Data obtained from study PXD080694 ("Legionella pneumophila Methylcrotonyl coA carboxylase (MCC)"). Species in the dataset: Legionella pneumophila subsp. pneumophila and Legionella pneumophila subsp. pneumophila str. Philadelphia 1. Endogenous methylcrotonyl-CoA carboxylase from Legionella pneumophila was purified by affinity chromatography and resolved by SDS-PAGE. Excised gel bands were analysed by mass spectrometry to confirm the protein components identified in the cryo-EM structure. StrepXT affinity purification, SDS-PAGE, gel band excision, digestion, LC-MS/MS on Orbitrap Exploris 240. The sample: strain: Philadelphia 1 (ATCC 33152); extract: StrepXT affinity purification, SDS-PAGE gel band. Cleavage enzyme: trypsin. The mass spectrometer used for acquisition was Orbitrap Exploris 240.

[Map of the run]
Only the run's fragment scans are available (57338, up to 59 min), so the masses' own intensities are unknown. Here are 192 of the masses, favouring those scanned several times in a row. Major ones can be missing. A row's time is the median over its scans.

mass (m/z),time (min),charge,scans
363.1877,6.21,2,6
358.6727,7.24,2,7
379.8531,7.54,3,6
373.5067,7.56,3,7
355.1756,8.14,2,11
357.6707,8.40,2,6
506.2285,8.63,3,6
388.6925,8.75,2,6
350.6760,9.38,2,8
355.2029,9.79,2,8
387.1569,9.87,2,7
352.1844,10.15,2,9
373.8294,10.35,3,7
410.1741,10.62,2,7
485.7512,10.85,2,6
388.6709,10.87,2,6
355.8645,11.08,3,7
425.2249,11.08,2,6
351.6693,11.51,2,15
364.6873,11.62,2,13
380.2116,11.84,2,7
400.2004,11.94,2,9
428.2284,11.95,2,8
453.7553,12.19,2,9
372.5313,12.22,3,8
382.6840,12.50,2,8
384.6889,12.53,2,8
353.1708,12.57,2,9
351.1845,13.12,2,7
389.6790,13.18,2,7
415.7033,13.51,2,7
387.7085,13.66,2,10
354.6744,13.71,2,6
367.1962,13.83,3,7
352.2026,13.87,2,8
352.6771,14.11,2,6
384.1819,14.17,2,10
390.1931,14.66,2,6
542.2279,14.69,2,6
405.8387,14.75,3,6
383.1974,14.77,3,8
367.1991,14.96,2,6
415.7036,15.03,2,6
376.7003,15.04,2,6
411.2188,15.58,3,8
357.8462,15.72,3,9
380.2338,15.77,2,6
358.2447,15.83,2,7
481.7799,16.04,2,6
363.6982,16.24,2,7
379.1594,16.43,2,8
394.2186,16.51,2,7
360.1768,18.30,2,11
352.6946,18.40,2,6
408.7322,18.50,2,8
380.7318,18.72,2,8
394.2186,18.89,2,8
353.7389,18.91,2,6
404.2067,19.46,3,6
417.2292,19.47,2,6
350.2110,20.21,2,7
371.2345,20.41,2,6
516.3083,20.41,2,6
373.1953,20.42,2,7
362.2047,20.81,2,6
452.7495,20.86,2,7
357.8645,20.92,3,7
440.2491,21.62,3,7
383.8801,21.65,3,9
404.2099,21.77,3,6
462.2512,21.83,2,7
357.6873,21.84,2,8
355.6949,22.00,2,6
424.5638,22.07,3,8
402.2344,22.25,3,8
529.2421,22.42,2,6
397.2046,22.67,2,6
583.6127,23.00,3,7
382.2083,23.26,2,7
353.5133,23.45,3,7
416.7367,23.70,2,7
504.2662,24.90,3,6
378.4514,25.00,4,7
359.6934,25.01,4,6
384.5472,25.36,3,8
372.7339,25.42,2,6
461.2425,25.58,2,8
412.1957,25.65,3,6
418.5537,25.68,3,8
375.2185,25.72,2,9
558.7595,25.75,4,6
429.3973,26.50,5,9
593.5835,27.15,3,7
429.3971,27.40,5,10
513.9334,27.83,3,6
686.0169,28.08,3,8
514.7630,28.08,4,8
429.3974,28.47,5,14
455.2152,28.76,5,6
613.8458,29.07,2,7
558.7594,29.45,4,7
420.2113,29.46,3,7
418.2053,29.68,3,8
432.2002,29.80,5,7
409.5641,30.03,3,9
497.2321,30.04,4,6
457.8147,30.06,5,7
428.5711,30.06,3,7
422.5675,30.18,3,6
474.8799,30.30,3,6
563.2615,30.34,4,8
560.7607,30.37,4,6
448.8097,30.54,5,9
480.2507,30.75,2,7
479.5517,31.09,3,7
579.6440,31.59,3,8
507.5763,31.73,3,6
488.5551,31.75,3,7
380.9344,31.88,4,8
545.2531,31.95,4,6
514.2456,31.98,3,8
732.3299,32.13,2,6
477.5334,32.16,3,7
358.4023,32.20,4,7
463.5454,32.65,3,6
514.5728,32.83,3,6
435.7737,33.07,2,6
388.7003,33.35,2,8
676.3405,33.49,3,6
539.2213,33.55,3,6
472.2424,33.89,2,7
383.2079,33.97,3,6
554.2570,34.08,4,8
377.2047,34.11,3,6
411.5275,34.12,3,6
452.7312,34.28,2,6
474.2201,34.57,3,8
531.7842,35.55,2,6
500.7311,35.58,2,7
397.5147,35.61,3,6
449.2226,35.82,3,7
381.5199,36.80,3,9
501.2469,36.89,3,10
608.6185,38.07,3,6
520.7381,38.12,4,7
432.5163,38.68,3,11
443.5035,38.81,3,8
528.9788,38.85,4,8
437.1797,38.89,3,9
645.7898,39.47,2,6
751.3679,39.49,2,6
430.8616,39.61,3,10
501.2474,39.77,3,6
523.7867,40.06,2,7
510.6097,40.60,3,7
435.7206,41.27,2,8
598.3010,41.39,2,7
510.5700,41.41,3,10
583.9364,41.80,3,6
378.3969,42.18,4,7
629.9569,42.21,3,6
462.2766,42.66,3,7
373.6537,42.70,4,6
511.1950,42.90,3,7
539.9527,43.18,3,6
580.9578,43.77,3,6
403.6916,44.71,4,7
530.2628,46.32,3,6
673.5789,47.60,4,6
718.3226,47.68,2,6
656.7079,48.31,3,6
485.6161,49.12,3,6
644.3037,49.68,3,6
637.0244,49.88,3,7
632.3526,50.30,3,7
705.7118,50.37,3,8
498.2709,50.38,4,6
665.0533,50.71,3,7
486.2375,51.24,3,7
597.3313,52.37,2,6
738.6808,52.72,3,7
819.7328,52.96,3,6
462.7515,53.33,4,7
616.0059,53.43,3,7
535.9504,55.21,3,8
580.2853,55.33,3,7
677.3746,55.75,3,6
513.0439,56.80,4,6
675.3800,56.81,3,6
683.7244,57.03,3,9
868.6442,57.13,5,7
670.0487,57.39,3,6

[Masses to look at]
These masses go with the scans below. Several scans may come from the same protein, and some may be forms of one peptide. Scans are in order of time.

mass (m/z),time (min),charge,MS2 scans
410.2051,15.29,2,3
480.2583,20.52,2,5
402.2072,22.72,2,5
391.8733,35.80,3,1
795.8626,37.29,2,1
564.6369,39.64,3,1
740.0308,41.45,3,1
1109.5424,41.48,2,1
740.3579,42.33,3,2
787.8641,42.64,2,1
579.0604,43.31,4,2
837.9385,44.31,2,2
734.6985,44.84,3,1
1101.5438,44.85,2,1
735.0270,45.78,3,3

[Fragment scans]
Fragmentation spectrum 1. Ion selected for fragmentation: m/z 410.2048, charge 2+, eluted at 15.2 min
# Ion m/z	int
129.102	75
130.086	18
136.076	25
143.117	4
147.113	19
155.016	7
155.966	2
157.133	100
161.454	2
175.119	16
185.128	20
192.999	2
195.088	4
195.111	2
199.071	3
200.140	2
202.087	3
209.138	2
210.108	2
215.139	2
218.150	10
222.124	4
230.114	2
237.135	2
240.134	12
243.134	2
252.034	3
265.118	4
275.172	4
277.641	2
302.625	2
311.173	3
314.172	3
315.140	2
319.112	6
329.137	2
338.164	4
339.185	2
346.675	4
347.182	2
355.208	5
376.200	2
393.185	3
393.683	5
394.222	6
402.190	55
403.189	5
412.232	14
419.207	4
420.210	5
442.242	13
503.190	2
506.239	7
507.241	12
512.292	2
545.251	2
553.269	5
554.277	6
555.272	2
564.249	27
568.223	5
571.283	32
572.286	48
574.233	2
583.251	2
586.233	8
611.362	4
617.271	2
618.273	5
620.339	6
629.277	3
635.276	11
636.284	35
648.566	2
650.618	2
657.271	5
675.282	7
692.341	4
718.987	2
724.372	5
Hits:
- AIESPM[Oxidation]R (unlikely)
Annotated peaks: 175.12 y1+ | 419.21 y3+ | 506.24 y4+ | 635.28 y5+ | 185.13 b2+ | 314.17 b3+ | 355.21 y3-CH4SO+ | 442.24 y4-CH4SO+ | 571.28 y5-CH4SO+ | 617.27 y5-H2O+ | 157.13 a2+

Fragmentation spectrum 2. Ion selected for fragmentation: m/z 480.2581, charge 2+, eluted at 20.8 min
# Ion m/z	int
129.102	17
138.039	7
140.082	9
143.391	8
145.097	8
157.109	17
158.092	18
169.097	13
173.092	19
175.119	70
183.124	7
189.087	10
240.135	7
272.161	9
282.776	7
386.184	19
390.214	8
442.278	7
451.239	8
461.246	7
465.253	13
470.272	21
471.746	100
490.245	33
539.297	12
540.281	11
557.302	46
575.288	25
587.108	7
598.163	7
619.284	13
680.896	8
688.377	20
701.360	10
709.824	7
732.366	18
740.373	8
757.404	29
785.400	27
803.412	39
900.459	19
Hits:
- RAIESPMR (confident)
Annotated peaks: 175.12 y1+ | 490.25 y4+ | 619.28 y5+ | 732.37 y6+ | 803.41 y7+ | 470.27 b4+ | 557.30 b5+ | 785.40 b7+ | 157.11 y1-H2O+ | 158.09 y1-NH3+ | 386.18 y3-NH3+ | 539.30 b5-H2O+ | 540.28 b5-NH3+ | 442.28 a4+ | 757.40 a7+ | 471.75 p-NH3++

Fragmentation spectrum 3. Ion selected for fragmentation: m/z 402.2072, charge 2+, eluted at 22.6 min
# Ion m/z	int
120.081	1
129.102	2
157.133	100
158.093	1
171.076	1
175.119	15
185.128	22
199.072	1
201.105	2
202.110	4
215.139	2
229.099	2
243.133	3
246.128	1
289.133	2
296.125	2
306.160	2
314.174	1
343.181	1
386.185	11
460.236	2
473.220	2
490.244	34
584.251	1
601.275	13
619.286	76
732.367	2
Relative to scan 2, the neutral mass is about 156.10 Da lighter. Shared peaks include scan 2's y1+, y4+, y5+ and y6+. Moved by the same mass: scan 2's b4+ to 314.17 (b3+ here).
Hits:
- AIESPMR (confident)
Annotated peaks: 175.12 y1+ | 306.16 y2+ | 490.24 y4+ | 619.29 y5+ | 732.37 y6+ | 185.13 b2+ | 314.17 b3+ | 158.09 y1-NH3+ | 289.13 y2-NH3+ | 386.19 y3-NH3+ | 473.22 y4-NH3+ | 601.28 y5-H2O+ | 157.13 a2+ | 201.11 internal PM-CO | 215.14 internal IE-CO | 229.10 internal PM | 243.13 internal IE

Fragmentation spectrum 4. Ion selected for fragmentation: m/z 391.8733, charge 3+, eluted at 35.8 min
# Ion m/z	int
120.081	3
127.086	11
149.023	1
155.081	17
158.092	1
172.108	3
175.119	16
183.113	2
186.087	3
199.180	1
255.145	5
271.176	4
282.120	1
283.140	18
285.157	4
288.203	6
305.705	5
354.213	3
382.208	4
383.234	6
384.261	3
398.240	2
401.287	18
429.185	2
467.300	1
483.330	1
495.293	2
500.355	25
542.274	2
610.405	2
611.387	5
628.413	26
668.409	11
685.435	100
Hits:
- DQNMGINILR (confident)
Annotated peaks: 175.12 y1+ | 288.20 y2+ | 401.29 y3+ | 628.41 y5+ | 685.44 y6+ | 158.09 y1-NH3+ | 271.18 y2-NH3+ | 384.26 y3-NH3+ | 611.39 y5-NH3+ | 668.41 y6-NH3+ | 285.16 internal GIN | 398.24 internal GINI

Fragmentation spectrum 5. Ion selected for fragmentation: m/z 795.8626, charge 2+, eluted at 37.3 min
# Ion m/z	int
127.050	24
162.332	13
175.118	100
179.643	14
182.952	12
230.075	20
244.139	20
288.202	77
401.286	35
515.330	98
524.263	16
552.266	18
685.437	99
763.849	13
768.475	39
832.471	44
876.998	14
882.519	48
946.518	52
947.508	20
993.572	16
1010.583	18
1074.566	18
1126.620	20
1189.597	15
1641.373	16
Compared with scan 4, the neutral mass is about 417.11 Da heavier. Shared peaks include that scan's y1+, y2+, y3+ and y6+.
Hits:
- GDNDDQNM[Oxidation]GINILR (confident)
Annotated peaks: 175.12 y1+ | 288.20 y2+ | 401.29 y3+ | 515.33 y4+ | 685.44 y6+ | 832.47 y7+ | 946.52 y8+ | 1074.57 y9+ | 1189.60 y10+ | 768.48 y7-CH4SO+ | 882.52 y8-CH4SO+ | 230.08 internal DN

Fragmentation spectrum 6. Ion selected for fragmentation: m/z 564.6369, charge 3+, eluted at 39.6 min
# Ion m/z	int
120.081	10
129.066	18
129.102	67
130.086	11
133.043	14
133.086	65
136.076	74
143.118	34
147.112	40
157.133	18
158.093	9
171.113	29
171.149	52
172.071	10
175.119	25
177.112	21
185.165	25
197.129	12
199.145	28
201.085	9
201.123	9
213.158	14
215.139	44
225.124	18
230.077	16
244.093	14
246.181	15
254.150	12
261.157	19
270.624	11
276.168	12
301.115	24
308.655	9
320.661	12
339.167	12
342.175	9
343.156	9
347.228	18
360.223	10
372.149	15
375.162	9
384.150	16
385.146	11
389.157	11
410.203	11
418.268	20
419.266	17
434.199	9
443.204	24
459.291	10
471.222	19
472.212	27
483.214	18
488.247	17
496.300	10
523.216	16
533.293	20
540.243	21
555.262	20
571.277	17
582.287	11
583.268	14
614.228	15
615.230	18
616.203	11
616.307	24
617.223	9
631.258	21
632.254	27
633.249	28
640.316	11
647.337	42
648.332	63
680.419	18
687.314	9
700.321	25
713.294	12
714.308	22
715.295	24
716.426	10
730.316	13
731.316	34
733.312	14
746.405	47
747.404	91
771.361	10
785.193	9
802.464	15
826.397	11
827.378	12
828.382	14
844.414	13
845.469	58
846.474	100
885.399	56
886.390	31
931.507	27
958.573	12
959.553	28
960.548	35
Hits:
- QIVTNAGYEASVVVNK (probable)
Annotated peaks: 147.11 y1+ | 261.16 y2+ | 360.22 y3+ | 459.29 y4+ | 716.43 y7+ | 845.47 y8+ | 129.10 y1-H2O+ | 130.09 y1-NH3+ | 225.12 b2-NH3+ | 136.08 immonium Y
Another precursor seems to contribute: VAGNEC[Carbamidomethyl]VIVVNDATVK, 3+, precursor 563.29. Ions: 171.11 b2+ | 246.18 y2+ | 342.18 b4+ | 347.23 y3+ | 418.27 y4+ | 471.22 b5+ | 533.29 y5+ | 647.34 y6+ | 730.32 b7+ | 746.41 y7+

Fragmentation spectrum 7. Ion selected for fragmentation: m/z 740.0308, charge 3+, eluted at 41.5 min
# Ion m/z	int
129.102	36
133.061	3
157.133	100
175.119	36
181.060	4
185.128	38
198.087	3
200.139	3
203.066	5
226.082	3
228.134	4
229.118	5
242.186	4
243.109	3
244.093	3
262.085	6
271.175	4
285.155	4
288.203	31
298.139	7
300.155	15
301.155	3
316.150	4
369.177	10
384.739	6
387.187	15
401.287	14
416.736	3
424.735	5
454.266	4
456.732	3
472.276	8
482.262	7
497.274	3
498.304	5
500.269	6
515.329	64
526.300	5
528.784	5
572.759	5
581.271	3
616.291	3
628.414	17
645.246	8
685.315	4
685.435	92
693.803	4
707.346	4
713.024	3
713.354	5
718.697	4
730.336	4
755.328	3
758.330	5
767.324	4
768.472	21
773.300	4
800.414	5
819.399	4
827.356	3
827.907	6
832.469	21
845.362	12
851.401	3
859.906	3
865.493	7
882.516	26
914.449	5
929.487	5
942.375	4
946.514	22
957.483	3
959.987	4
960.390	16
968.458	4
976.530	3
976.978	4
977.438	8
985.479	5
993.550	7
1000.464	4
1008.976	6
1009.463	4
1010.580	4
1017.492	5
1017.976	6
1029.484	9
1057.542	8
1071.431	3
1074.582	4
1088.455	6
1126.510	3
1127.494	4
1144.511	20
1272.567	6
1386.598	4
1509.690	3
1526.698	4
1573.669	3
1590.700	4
Relative to scan 5, this peptide measures about 627.36 Da heavier. The peaks in common include that scan's y1+, y2+, y3+, y4+, y6+, y7+ and y8+.
Hits:
- ALDSLKGDNDDQNM[Oxidation]GINILR (confident)
Annotated peaks: 175.12 y1+ | 288.20 y2+ | 401.29 y3+ | 515.33 y4+ | 628.41 y5+ | 685.44 y6+ | 832.47 y7+ | 416.74 y7++ | 946.51 y8+ | 859.91 y15++ | 185.13 b2+ | 300.16 b3+ | 387.19 b4+ | 500.27 b5+ | 800.41 b8+ | 914.45 b9+ | 1029.48 b10+ | 1144.51 b11+ | 572.76 b11++ | 1272.57 b12+ | 1386.60 b13+ | 693.80 b13++ | 767.32 b14++ | 271.18 y2-NH3+ | 498.30 y4-NH3+ | 768.47 y7-CH4SO+ | 384.74 y7-CH4SO++ | 882.52 y8-CH4SO+ | 929.49 y8-NH3+ | 1057.54 y9-NH3+ | 827.91 y15-CH4SO++ | 851.40 y15-NH3++ | 1008.98 y18-NH3++ | 369.18 b4-H2O+ | 482.26 b5-H2O+ | 1126.51 b11-H2O+ | 1127.49 b11-NH3+ | 157.13 a2+ | 472.28 a5+ | 718.70 p-CH4SO+++ | 200.14 internal IN-CO | 203.07 internal DS | 228.13 internal IN | 229.12 internal LD | 242.19 internal LK | 243.11 internal QN | 244.09 internal DQ | 262.09 internal NM[Oxidation] | 285.16 internal GIN | 298.14 internal LDS-H2O | 316.15 internal LDS

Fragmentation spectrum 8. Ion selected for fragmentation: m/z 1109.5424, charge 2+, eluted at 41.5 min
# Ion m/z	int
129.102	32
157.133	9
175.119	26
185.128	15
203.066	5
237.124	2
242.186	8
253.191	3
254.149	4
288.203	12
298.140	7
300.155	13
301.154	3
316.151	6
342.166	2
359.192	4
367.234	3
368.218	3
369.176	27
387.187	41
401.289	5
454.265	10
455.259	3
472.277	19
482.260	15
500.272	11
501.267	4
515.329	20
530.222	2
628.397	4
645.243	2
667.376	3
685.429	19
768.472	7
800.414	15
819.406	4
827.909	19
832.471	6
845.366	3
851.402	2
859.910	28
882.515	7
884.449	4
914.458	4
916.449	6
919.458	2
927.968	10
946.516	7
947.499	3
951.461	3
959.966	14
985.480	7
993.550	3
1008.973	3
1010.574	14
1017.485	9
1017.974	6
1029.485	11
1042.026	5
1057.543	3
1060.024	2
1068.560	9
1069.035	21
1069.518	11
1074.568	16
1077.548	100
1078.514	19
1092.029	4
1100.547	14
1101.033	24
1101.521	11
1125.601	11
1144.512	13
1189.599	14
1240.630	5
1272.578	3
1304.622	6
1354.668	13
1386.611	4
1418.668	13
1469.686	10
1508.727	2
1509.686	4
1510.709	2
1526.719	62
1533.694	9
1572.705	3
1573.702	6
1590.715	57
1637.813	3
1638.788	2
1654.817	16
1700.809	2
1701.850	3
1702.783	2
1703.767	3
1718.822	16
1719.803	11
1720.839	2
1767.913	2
Same neutral mass as scan 7, in a different charge state and at about the same time. Recurring here: that scan's y1+, y2+, y3+, y4+, y6+, y7+, y8+ and y15++.
Hits:
- ALDSLKGDNDDQNM[Oxidation]GINILR (confident)
Annotated peaks: 175.12 y1+ | 288.20 y2+ | 401.29 y3+ | 515.33 y4+ | 685.43 y6+ | 832.47 y7+ | 946.52 y8+ | 1074.57 y9+ | 1189.60 y10+ | 1304.62 y11+ | 1418.67 y12+ | 1533.69 y13+ | 1590.72 y14+ | 1718.82 y15+ | 859.91 y15++ | 916.45 y16++ | 959.97 y17++ | 1017.49 y18++ | 185.13 b2+ | 300.16 b3+ | 387.19 b4+ | 500.27 b5+ | 800.41 b8+ | 914.46 b9+ | 1029.49 b10+ | 1144.51 b11+ | 1272.58 b12+ | 1386.61 b13+ | 1703.77 b16+ | 768.47 y7-CH4SO+ | 882.52 y8-CH4SO+ | 1010.57 y9-CH4SO+ | 1057.54 y9-NH3+ | 1125.60 y10-CH4SO+ | 1240.63 y11-CH4SO+ | 1354.67 y12-CH4SO+ | 1526.72 y14-CH4SO+ | 1572.71 y14-H2O+ | 1573.70 y14-NH3+ | 1654.82 y15-CH4SO+ | 1700.81 y15-H2O+ | 827.91 y15-CH4SO++ | 851.40 y15-NH3++ | 884.45 y16-CH4SO++ | 927.97 y17-CH4SO++ | 951.46 y17-NH3++ | 985.48 y18-CH4SO++ | 1008.97 y18-NH3++ | 369.18 b4-H2O+ | 482.26 b5-H2O+ | 667.38 b7-H2O+ | 157.13 a2+ | 359.19 a4+ | 472.28 a5+ | 1077.55 p-CH4SO++ | 1101.03 p-NH3++ | 203.07 internal DS | 242.19 internal LK | 298.14 internal LDS-H2O | 316.15 internal LDS

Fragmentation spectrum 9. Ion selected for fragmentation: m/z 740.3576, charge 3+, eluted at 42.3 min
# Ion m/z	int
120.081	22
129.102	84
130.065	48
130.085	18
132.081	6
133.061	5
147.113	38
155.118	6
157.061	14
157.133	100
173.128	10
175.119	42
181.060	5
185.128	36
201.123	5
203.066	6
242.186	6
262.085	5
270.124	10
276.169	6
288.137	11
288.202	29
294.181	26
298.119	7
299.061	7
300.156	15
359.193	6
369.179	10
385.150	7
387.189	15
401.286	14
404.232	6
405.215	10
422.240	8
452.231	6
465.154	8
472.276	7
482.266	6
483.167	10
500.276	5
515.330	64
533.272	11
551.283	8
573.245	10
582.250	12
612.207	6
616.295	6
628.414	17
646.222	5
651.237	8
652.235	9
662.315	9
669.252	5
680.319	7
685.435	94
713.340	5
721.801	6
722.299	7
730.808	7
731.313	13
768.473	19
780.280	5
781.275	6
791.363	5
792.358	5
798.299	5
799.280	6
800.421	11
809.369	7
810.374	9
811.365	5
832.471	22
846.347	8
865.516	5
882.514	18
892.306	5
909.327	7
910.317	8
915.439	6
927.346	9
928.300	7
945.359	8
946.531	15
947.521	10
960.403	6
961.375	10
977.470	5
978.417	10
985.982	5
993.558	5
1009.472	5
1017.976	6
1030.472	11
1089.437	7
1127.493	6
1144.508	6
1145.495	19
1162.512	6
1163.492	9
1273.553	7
Against scan 7, this peptide measures about 0.98 Da heavier. Recurring here: scan 7's b8+, y1+, y2+, y3+, y4+, y5+, y6+ and y7+. Shifted by that mass, divided by the ion's charge: scan 7's b9+ to 915.44, b10+ to 1030.47, b11+ to 1145.50, b11++ to 573.25, b12+ to 1273.55.
Hits:
- ALDSLKGDN[Deamidated]DDQNM[Oxidation]GINILR (confident)
Annotated peaks: 175.12 y1+ | 288.20 y2+ | 401.29 y3+ | 515.33 y4+ | 628.41 y5+ | 685.44 y6+ | 832.47 y7+ | 1017.98 y18++ | 185.13 b2+ | 300.16 b3+ | 387.19 b4+ | 500.28 b5+ | 800.42 b8+ | 915.44 b9+ | 1030.47 b10+ | 1145.50 b11+ | 573.25 b11++ | 1273.55 b12+ | 768.47 y7-CH4SO+ | 882.51 y8-CH4SO+ | 1009.47 y18-NH3++ | 369.18 b4-H2O+ | 482.27 b5-H2O+ | 1127.49 b11-H2O+ | 157.13 a2+ | 359.19 a4+ | 472.28 a5+ | 173.13 internal SL-CO | 201.12 internal SL | 203.07 internal DS | 242.19 internal LK | 262.09 internal NM[Oxidation]

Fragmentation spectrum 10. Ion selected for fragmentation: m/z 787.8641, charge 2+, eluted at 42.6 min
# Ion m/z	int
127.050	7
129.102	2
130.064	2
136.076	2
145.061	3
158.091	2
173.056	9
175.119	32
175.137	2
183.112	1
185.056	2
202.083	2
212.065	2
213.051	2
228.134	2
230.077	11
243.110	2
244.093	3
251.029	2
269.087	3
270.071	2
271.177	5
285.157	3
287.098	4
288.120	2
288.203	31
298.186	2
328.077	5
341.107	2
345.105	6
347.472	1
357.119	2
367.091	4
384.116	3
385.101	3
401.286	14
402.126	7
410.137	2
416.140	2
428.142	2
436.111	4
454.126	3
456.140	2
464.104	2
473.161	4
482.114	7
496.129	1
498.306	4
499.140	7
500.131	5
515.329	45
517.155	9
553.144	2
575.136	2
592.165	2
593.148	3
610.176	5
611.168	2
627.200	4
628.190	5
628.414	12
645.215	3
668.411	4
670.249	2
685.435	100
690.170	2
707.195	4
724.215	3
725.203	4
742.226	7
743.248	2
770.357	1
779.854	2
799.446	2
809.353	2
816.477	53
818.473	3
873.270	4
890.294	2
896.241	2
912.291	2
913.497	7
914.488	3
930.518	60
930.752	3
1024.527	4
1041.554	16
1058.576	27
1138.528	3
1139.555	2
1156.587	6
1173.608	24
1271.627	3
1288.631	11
Relative to scan 5, this peptide measures about 16.00 Da lighter. Recurring here: that scan's y1+, y2+, y3+, y4+ and y6+. Shifted by that mass: that scan's y7+ to 816.48, y8+ to 930.52, y9+ to 1058.58, y10+ to 1173.61.
Hits:
- GDNDDQNMGINILR (confident)
Annotated peaks: 175.12 y1+ | 288.20 y2+ | 401.29 y3+ | 515.33 y4+ | 628.41 y5+ | 685.44 y6+ | 816.48 y7+ | 930.52 y8+ | 1058.58 y9+ | 1173.61 y10+ | 1288.63 y11+ | 173.06 b2+ | 287.10 b3+ | 402.13 b4+ | 517.16 b5+ | 645.22 b6+ | 890.29 b8+ | 158.09 y1-NH3+ | 271.18 y2-NH3+ | 498.31 y4-NH3+ | 668.41 y6-NH3+ | 799.45 y7-NH3+ | 913.50 y8-NH3+ | 1041.55 y9-NH3+ | 1156.59 y10-NH3+ | 269.09 b3-H2O+ | 270.07 b3-NH3+ | 384.12 b4-H2O+ | 385.10 b4-NH3+ | 499.14 b5-H2O+ | 627.20 b6-H2O+ | 628.19 b6-NH3+ | 742.23 b7-NH3+ | 873.27 b8-NH3+ | 145.06 a2+ | 202.08 internal DN-CO | 228.13 internal IN | 230.08 internal DN | 243.11 internal QN | 244.09 internal DQ | 285.16 internal GIN | 345.11 internal DND | 473.16 internal NDDQ

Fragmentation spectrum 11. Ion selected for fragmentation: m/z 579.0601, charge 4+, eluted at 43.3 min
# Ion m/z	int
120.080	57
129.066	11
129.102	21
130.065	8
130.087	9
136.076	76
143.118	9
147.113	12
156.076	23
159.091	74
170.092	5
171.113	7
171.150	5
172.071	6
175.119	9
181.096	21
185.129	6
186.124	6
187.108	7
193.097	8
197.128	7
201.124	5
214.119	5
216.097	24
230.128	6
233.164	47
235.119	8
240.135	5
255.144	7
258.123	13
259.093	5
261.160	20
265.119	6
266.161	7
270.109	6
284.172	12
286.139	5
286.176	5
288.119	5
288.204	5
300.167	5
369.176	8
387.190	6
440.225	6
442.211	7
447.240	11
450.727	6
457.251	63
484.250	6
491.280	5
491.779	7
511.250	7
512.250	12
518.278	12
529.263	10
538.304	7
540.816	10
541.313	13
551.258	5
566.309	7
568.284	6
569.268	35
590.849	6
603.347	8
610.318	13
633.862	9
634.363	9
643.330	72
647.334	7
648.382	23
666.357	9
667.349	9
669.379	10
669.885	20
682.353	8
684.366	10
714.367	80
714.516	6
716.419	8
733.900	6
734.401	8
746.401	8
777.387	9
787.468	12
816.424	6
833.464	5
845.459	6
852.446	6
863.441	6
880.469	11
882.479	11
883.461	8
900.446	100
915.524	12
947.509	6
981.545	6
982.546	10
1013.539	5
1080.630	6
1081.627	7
Compared with scan 6, the neutral mass is about 621.32 Da heavier. Recurring here: scan 6's y1+. Shifted by that mass: scan 6's y2+ to 882.48 (y7+ here), y3+ to 981.55 (y8+ here), y4+ to 1080.63 (y9+ here).
Hits:
- QIVTNAGYEASVVVNK[Carbamidomethyl]VAEHK (likely)
Annotated peaks: 147.11 y1+ | 284.17 y2+ | 484.25 y4+ | 882.48 y7+ | 981.55 y8+ | 491.28 y8++ | 1080.63 y9+ | 540.82 y9++ | 633.86 y11++ | 669.38 y12++ | 733.90 y13++ | 684.37 b7+ | 129.10 y1-H2O+ | 130.09 y1-NH3+ | 266.16 y2-H2O+ | 538.30 b5-H2O+ | 610.32 b6-NH3+ | 666.36 b7-H2O+ | 667.35 b7-NH3+ | 136.08 immonium Y | 491.78 y8++ isotope | 541.31 y9++ isotope | 634.36 y11++ isotope | 734.40 y13++ isotope | 1081.63 y9+ isotope

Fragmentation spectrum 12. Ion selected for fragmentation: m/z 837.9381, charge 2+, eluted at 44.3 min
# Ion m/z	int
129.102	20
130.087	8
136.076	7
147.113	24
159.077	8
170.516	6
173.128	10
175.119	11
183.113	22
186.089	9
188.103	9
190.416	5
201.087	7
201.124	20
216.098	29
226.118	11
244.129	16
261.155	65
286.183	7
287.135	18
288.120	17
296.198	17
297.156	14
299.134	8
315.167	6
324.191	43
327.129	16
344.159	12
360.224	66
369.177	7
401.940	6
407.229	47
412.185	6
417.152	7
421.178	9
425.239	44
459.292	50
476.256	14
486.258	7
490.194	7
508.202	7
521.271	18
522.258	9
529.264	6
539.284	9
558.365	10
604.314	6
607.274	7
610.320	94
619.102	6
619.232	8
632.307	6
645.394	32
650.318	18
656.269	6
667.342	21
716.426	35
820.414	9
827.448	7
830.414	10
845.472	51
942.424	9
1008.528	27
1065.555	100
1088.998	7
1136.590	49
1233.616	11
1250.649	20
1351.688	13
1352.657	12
Compared with scan 6, the neutral mass is about 17.03 Da lighter. Recurring here: scan 6's y1+, y2+, y3+, y4+, y7+ and y8+.
Hits:
- [Gln->pyro-Glu]-QIVTNAGYEASVVVNK (confident)
Annotated peaks: 147.11 y1+ | 261.16 y2+ | 360.22 y3+ | 459.29 y4+ | 558.37 y5+ | 645.39 y6+ | 716.43 y7+ | 845.47 y8+ | 1008.53 y9+ | 1065.56 y10+ | 1136.59 y11+ | 1250.65 y12+ | 1351.69 y13+ | 324.19 b3+ | 425.24 b4+ | 539.28 b5+ | 610.32 b6+ | 667.34 b7+ | 830.41 b8+ | 129.10 y1-H2O+ | 130.09 y1-NH3+ | 244.13 y2-NH3+ | 1233.62 y12-NH3+ | 407.23 b4-H2O+ | 521.27 b5-H2O+ | 522.26 b5-NH3+ | 650.32 b7-NH3+ | 942.42 b9-NH3+ | 296.20 a3+ | 159.08 internal AS | 173.13 internal VT-CO | 183.11 internal VT-H2O | 186.09 internal NA | 188.10 internal TN-CO | 201.09 internal EA | 201.12 internal VT | 216.10 internal TN | 287.14 internal TNA | 288.12 internal EAS | 297.16 internal VTN-H2O | 315.17 internal VTN | 344.16 internal TNAG | 136.08 immonium Y

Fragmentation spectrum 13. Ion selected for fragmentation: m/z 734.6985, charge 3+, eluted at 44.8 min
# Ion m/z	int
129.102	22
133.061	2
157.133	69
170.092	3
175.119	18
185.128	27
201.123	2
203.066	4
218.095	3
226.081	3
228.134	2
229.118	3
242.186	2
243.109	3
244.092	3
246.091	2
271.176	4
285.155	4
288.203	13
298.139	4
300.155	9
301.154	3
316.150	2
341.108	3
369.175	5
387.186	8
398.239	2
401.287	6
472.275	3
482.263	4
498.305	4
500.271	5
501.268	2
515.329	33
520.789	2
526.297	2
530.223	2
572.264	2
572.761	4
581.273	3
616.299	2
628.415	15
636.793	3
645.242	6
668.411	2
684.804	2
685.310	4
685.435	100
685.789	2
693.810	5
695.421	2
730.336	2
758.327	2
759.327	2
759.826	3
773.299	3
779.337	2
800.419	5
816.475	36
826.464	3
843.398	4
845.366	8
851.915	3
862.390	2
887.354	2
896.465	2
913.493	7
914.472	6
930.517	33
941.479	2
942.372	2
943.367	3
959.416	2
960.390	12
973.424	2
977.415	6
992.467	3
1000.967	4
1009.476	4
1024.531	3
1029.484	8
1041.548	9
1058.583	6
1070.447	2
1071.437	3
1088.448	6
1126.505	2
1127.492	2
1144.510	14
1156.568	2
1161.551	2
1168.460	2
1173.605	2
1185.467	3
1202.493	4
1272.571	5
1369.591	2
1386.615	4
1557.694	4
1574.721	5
Compared with scan 8, the neutral mass is about 16.00 Da lighter. Recurring here: that scan's b11+, b12+, b13+, y1+, y2+, y3+, y4+ and y6+. Moved by the same mass: that scan's y7+ to 816.48, y8+ to 930.52, y9+ to 1058.58, y10+ to 1173.61, y14+ to 1574.72.
Hits:
- ALDSLKGDNDDQNMGINILR (confident)
Annotated peaks: 175.12 y1+ | 288.20 y2+ | 401.29 y3+ | 515.33 y4+ | 628.42 y5+ | 685.44 y6+ | 816.48 y7+ | 930.52 y8+ | 1058.58 y9+ | 1173.61 y10+ | 1574.72 y14+ | 851.92 y15++ | 1009.48 y18++ | 185.13 b2+ | 300.16 b3+ | 387.19 b4+ | 500.27 b5+ | 800.42 b8+ | 1029.48 b10+ | 1144.51 b11+ | 572.76 b11++ | 1272.57 b12+ | 636.79 b12++ | 1386.62 b13+ | 693.81 b13++ | 759.33 b14++ | 271.18 y2-NH3+ | 498.31 y4-NH3+ | 668.41 y6-NH3+ | 913.49 y8-NH3+ | 1041.55 y9-NH3+ | 1156.57 y10-NH3+ | 1557.69 y14-NH3+ | 843.40 y15-NH3++ | 1000.97 y18-NH3++ | 369.18 b4-H2O+ | 482.26 b5-H2O+ | 1126.51 b11-H2O+ | 1127.49 b11-NH3+ | 1369.59 b13-NH3+ | 684.80 b13-H2O++ | 157.13 a2+ | 472.28 a5+ | 201.12 internal SL | 203.07 internal DS | 218.10 internal NM-CO | 228.13 internal IN | 229.12 internal LD | 242.19 internal LK | 243.11 internal QN | 244.09 internal DQ | 246.09 internal NM | 285.16 internal GIN | 298.14 internal LDS-H2O | 316.15 internal LDS | 398.24 internal GINI | 759.83 b14++ isotope

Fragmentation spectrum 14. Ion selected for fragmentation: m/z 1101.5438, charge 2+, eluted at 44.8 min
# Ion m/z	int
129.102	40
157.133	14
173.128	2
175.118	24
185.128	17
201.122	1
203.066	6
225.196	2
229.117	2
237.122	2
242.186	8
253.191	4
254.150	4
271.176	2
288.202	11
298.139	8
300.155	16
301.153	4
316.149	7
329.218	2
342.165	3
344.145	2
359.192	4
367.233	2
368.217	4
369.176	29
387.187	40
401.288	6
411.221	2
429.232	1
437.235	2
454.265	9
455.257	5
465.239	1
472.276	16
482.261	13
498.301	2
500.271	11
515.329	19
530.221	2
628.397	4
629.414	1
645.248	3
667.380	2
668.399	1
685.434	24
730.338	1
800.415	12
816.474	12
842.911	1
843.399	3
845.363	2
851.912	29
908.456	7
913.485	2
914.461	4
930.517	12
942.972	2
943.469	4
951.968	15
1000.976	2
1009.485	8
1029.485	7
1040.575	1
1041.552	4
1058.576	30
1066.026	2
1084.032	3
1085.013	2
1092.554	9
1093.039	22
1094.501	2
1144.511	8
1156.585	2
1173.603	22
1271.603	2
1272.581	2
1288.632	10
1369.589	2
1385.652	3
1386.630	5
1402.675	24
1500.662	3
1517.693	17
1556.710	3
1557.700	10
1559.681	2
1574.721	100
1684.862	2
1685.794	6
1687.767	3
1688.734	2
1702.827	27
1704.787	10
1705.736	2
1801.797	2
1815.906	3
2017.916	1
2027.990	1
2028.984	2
The same neutral mass as scan 13, at another charge and at about the same time. Shared peaks include that scan's y6+, y7+, y8+, y9+, y10+, y14+, y15++ and y18++.
Hits:
- ALDSLKGDNDDQNMGINILR (confident)
Annotated peaks: 175.12 y1+ | 288.20 y2+ | 401.29 y3+ | 515.33 y4+ | 685.43 y6+ | 816.47 y7+ | 930.52 y8+ | 1058.58 y9+ | 1173.60 y10+ | 1288.63 y11+ | 1402.68 y12+ | 1517.69 y13+ | 1574.72 y14+ | 1702.83 y15+ | 851.91 y15++ | 1815.91 y16+ | 908.46 y16++ | 951.97 y17++ | 1009.49 y18++ | 1066.03 y19++ | 185.13 b2+ | 300.16 b3+ | 387.19 b4+ | 500.27 b5+ | 800.42 b8+ | 914.46 b9+ | 1029.49 b10+ | 1144.51 b11+ | 1272.58 b12+ | 1687.77 b16+ | 1801.80 b17+ | 271.18 y2-NH3+ | 498.30 y4-NH3+ | 913.49 y8-NH3+ | 1041.55 y9-NH3+ | 1156.59 y10-NH3+ | 1271.60 y11-NH3+ | 1385.65 y12-NH3+ | 1500.66 y13-NH3+ | 1556.71 y14-H2O+ | 1557.70 y14-NH3+ | 1685.79 y15-NH3+ | 842.91 y15-H2O++ | 843.40 y15-NH3++ | 942.97 y17-H2O++ | 1000.98 y18-NH3++ | 369.18 b4-H2O+ | 482.26 b5-H2O+ | 667.38 b7-H2O+ | 1369.59 b13-NH3+ | 157.13 a2+ | 359.19 a4+ | 472.28 a5+ | 1093.04 p-NH3++ | 173.13 internal SL-CO | 201.12 internal SL | 203.07 internal DS | 229.12 internal LD | 242.19 internal LK | 298.14 internal LDS-H2O | 301.15 internal KGD | 316.15 internal LDS | 329.22 internal SLK | 429.23 internal LDSL

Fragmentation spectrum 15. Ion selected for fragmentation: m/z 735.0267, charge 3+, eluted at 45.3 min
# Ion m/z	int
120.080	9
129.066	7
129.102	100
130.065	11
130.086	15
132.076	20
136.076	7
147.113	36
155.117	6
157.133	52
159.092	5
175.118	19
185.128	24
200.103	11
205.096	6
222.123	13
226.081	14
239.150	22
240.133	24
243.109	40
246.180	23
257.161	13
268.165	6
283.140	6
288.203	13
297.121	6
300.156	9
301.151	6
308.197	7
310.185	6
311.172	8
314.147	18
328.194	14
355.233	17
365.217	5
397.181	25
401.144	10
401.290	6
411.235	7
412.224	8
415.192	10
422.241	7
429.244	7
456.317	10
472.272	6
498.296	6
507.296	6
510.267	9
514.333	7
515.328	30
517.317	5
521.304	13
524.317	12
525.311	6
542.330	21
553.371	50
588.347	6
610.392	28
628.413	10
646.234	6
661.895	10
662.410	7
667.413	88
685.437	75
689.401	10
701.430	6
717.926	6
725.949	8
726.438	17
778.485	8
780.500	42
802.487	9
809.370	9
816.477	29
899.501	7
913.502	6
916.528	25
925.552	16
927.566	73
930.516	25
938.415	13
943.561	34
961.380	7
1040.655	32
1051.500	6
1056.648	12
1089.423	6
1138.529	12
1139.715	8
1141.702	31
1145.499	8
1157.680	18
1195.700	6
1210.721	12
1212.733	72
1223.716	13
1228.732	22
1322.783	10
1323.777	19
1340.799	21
Against scan 13, this peptide measures about 0.98 Da heavier. The peaks in common include scan 13's y1+, y2+, y3+, y4+, y5+, y6+, y7+ and y8+. Moved by the same mass: scan 13's b11+ to 1145.50.
Hits:
- ALDSLKGDN[Deamidated]DDQNMGINILR (probable)
Annotated peaks: 175.12 y1+ | 288.20 y2+ | 401.29 y3+ | 515.33 y4+ | 628.41 y5+ | 685.44 y6+ | 816.48 y7+ | 930.52 y8+ | 185.13 b2+ | 300.16 b3+ | 1145.50 b11+ | 913.50 y8-NH3+ | 157.13 a2+

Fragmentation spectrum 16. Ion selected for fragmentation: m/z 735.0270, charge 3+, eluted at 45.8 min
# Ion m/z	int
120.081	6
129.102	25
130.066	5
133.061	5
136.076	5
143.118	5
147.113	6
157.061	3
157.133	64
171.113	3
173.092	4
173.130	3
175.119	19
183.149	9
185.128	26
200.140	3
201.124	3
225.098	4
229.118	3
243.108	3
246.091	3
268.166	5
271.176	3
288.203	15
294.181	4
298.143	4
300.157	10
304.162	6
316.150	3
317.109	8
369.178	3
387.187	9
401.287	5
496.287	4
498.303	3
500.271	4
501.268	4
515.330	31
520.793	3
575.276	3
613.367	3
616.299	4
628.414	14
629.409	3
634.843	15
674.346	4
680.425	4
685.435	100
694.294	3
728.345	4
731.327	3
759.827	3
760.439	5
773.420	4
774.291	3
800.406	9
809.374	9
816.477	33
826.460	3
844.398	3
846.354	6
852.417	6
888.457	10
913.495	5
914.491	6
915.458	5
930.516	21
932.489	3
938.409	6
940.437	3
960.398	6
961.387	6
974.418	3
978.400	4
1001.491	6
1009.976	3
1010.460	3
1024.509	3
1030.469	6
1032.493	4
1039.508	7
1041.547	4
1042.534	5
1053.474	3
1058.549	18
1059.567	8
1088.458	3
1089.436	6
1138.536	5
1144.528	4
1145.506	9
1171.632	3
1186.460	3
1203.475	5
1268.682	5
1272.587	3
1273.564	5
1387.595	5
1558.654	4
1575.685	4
The same precursor as scan 15 and at about the same time. Shared peaks include scan 15's y1+, y2+, y3+, y4+, y5+, y6+, y7+ and y8+.
Hits:
- ALDSLKGDN[Deamidated]DDQNMGINILR (possible)
- ALDSLKGDNDDQ[Deamidated]NMGINILR (possible)
The fragments leave the site open.
Annotated peaks for the first candidate: 175.12 y1+ | 288.20 y2+ | 401.29 y3+ | 515.33 y4+ | 628.41 y5+ | 685.44 y6+ | 816.48 y7+ | 930.52 y8+ | 1009.98 y18++ | 185.13 b2+ | 300.16 b3+ | 387.19 b4+ | 500.27 b5+ | 1030.47 b10+ | 1273.56 b12+ | 1387.60 b13+ | 759.83 b14++ | 271.18 y2-NH3+ | 498.30 y4-NH3+ | 913.50 y8-NH3+ | 1041.55 y9-NH3+ | 369.18 b4-H2O+ | 157.13 a2+ | 143.12 internal GI-CO | 171.11 internal GI | 173.13 internal SL-CO | 201.12 internal SL | 229.12 internal LD | 243.11 internal QN | 246.09 internal NM | 316.15 internal LDS

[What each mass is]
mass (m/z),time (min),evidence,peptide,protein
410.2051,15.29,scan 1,AIESPM[Oxidation]R (only a guess),"groEL, if the peptide is right"
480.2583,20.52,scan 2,RAIESPMR,groEL
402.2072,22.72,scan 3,AIESPMR,groEL
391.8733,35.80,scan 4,DQNMGINILR,groEL
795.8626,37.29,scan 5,GDNDDQNM[Oxidation]GINILR,groEL
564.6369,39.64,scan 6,QIVTNAGYEASVVVNK,groEL
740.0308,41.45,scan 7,ALDSLKGDNDDQNM[Oxidation]GINILR,groEL
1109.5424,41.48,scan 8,ALDSLKGDNDDQNM[Oxidation]GINILR,groEL
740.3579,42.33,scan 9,ALDSLKGDN[Deamidated]DDQNM[Oxidation]GINILR,groEL
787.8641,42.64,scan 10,GDNDDQNMGINILR,groEL
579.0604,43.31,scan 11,QIVTNAGYEASVVVNK[Carbamidomethyl]VAEHK (uncertain),"groEL, if the peptide is right"
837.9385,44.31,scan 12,[Gln->pyro-Glu]-QIVTNAGYEASVVVNK,groEL
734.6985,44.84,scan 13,ALDSLKGDNDDQNMGINILR,groEL
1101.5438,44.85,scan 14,ALDSLKGDNDDQNMGINILR,groEL
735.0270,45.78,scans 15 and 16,ALDSLKGDN[Deamidated]DDQNMGINILR,groEL

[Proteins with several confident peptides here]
- Scans 2, 3, 4, 5, 6, 7, 8, 9, 10, 12, 13, 14, 15 and 16: 6 peptides of Chaperonin GroEL (groEL, Q5ZXP3). These scans cover residues 424-467 of its 548 residues. Scans 1 and 11 may belong here too.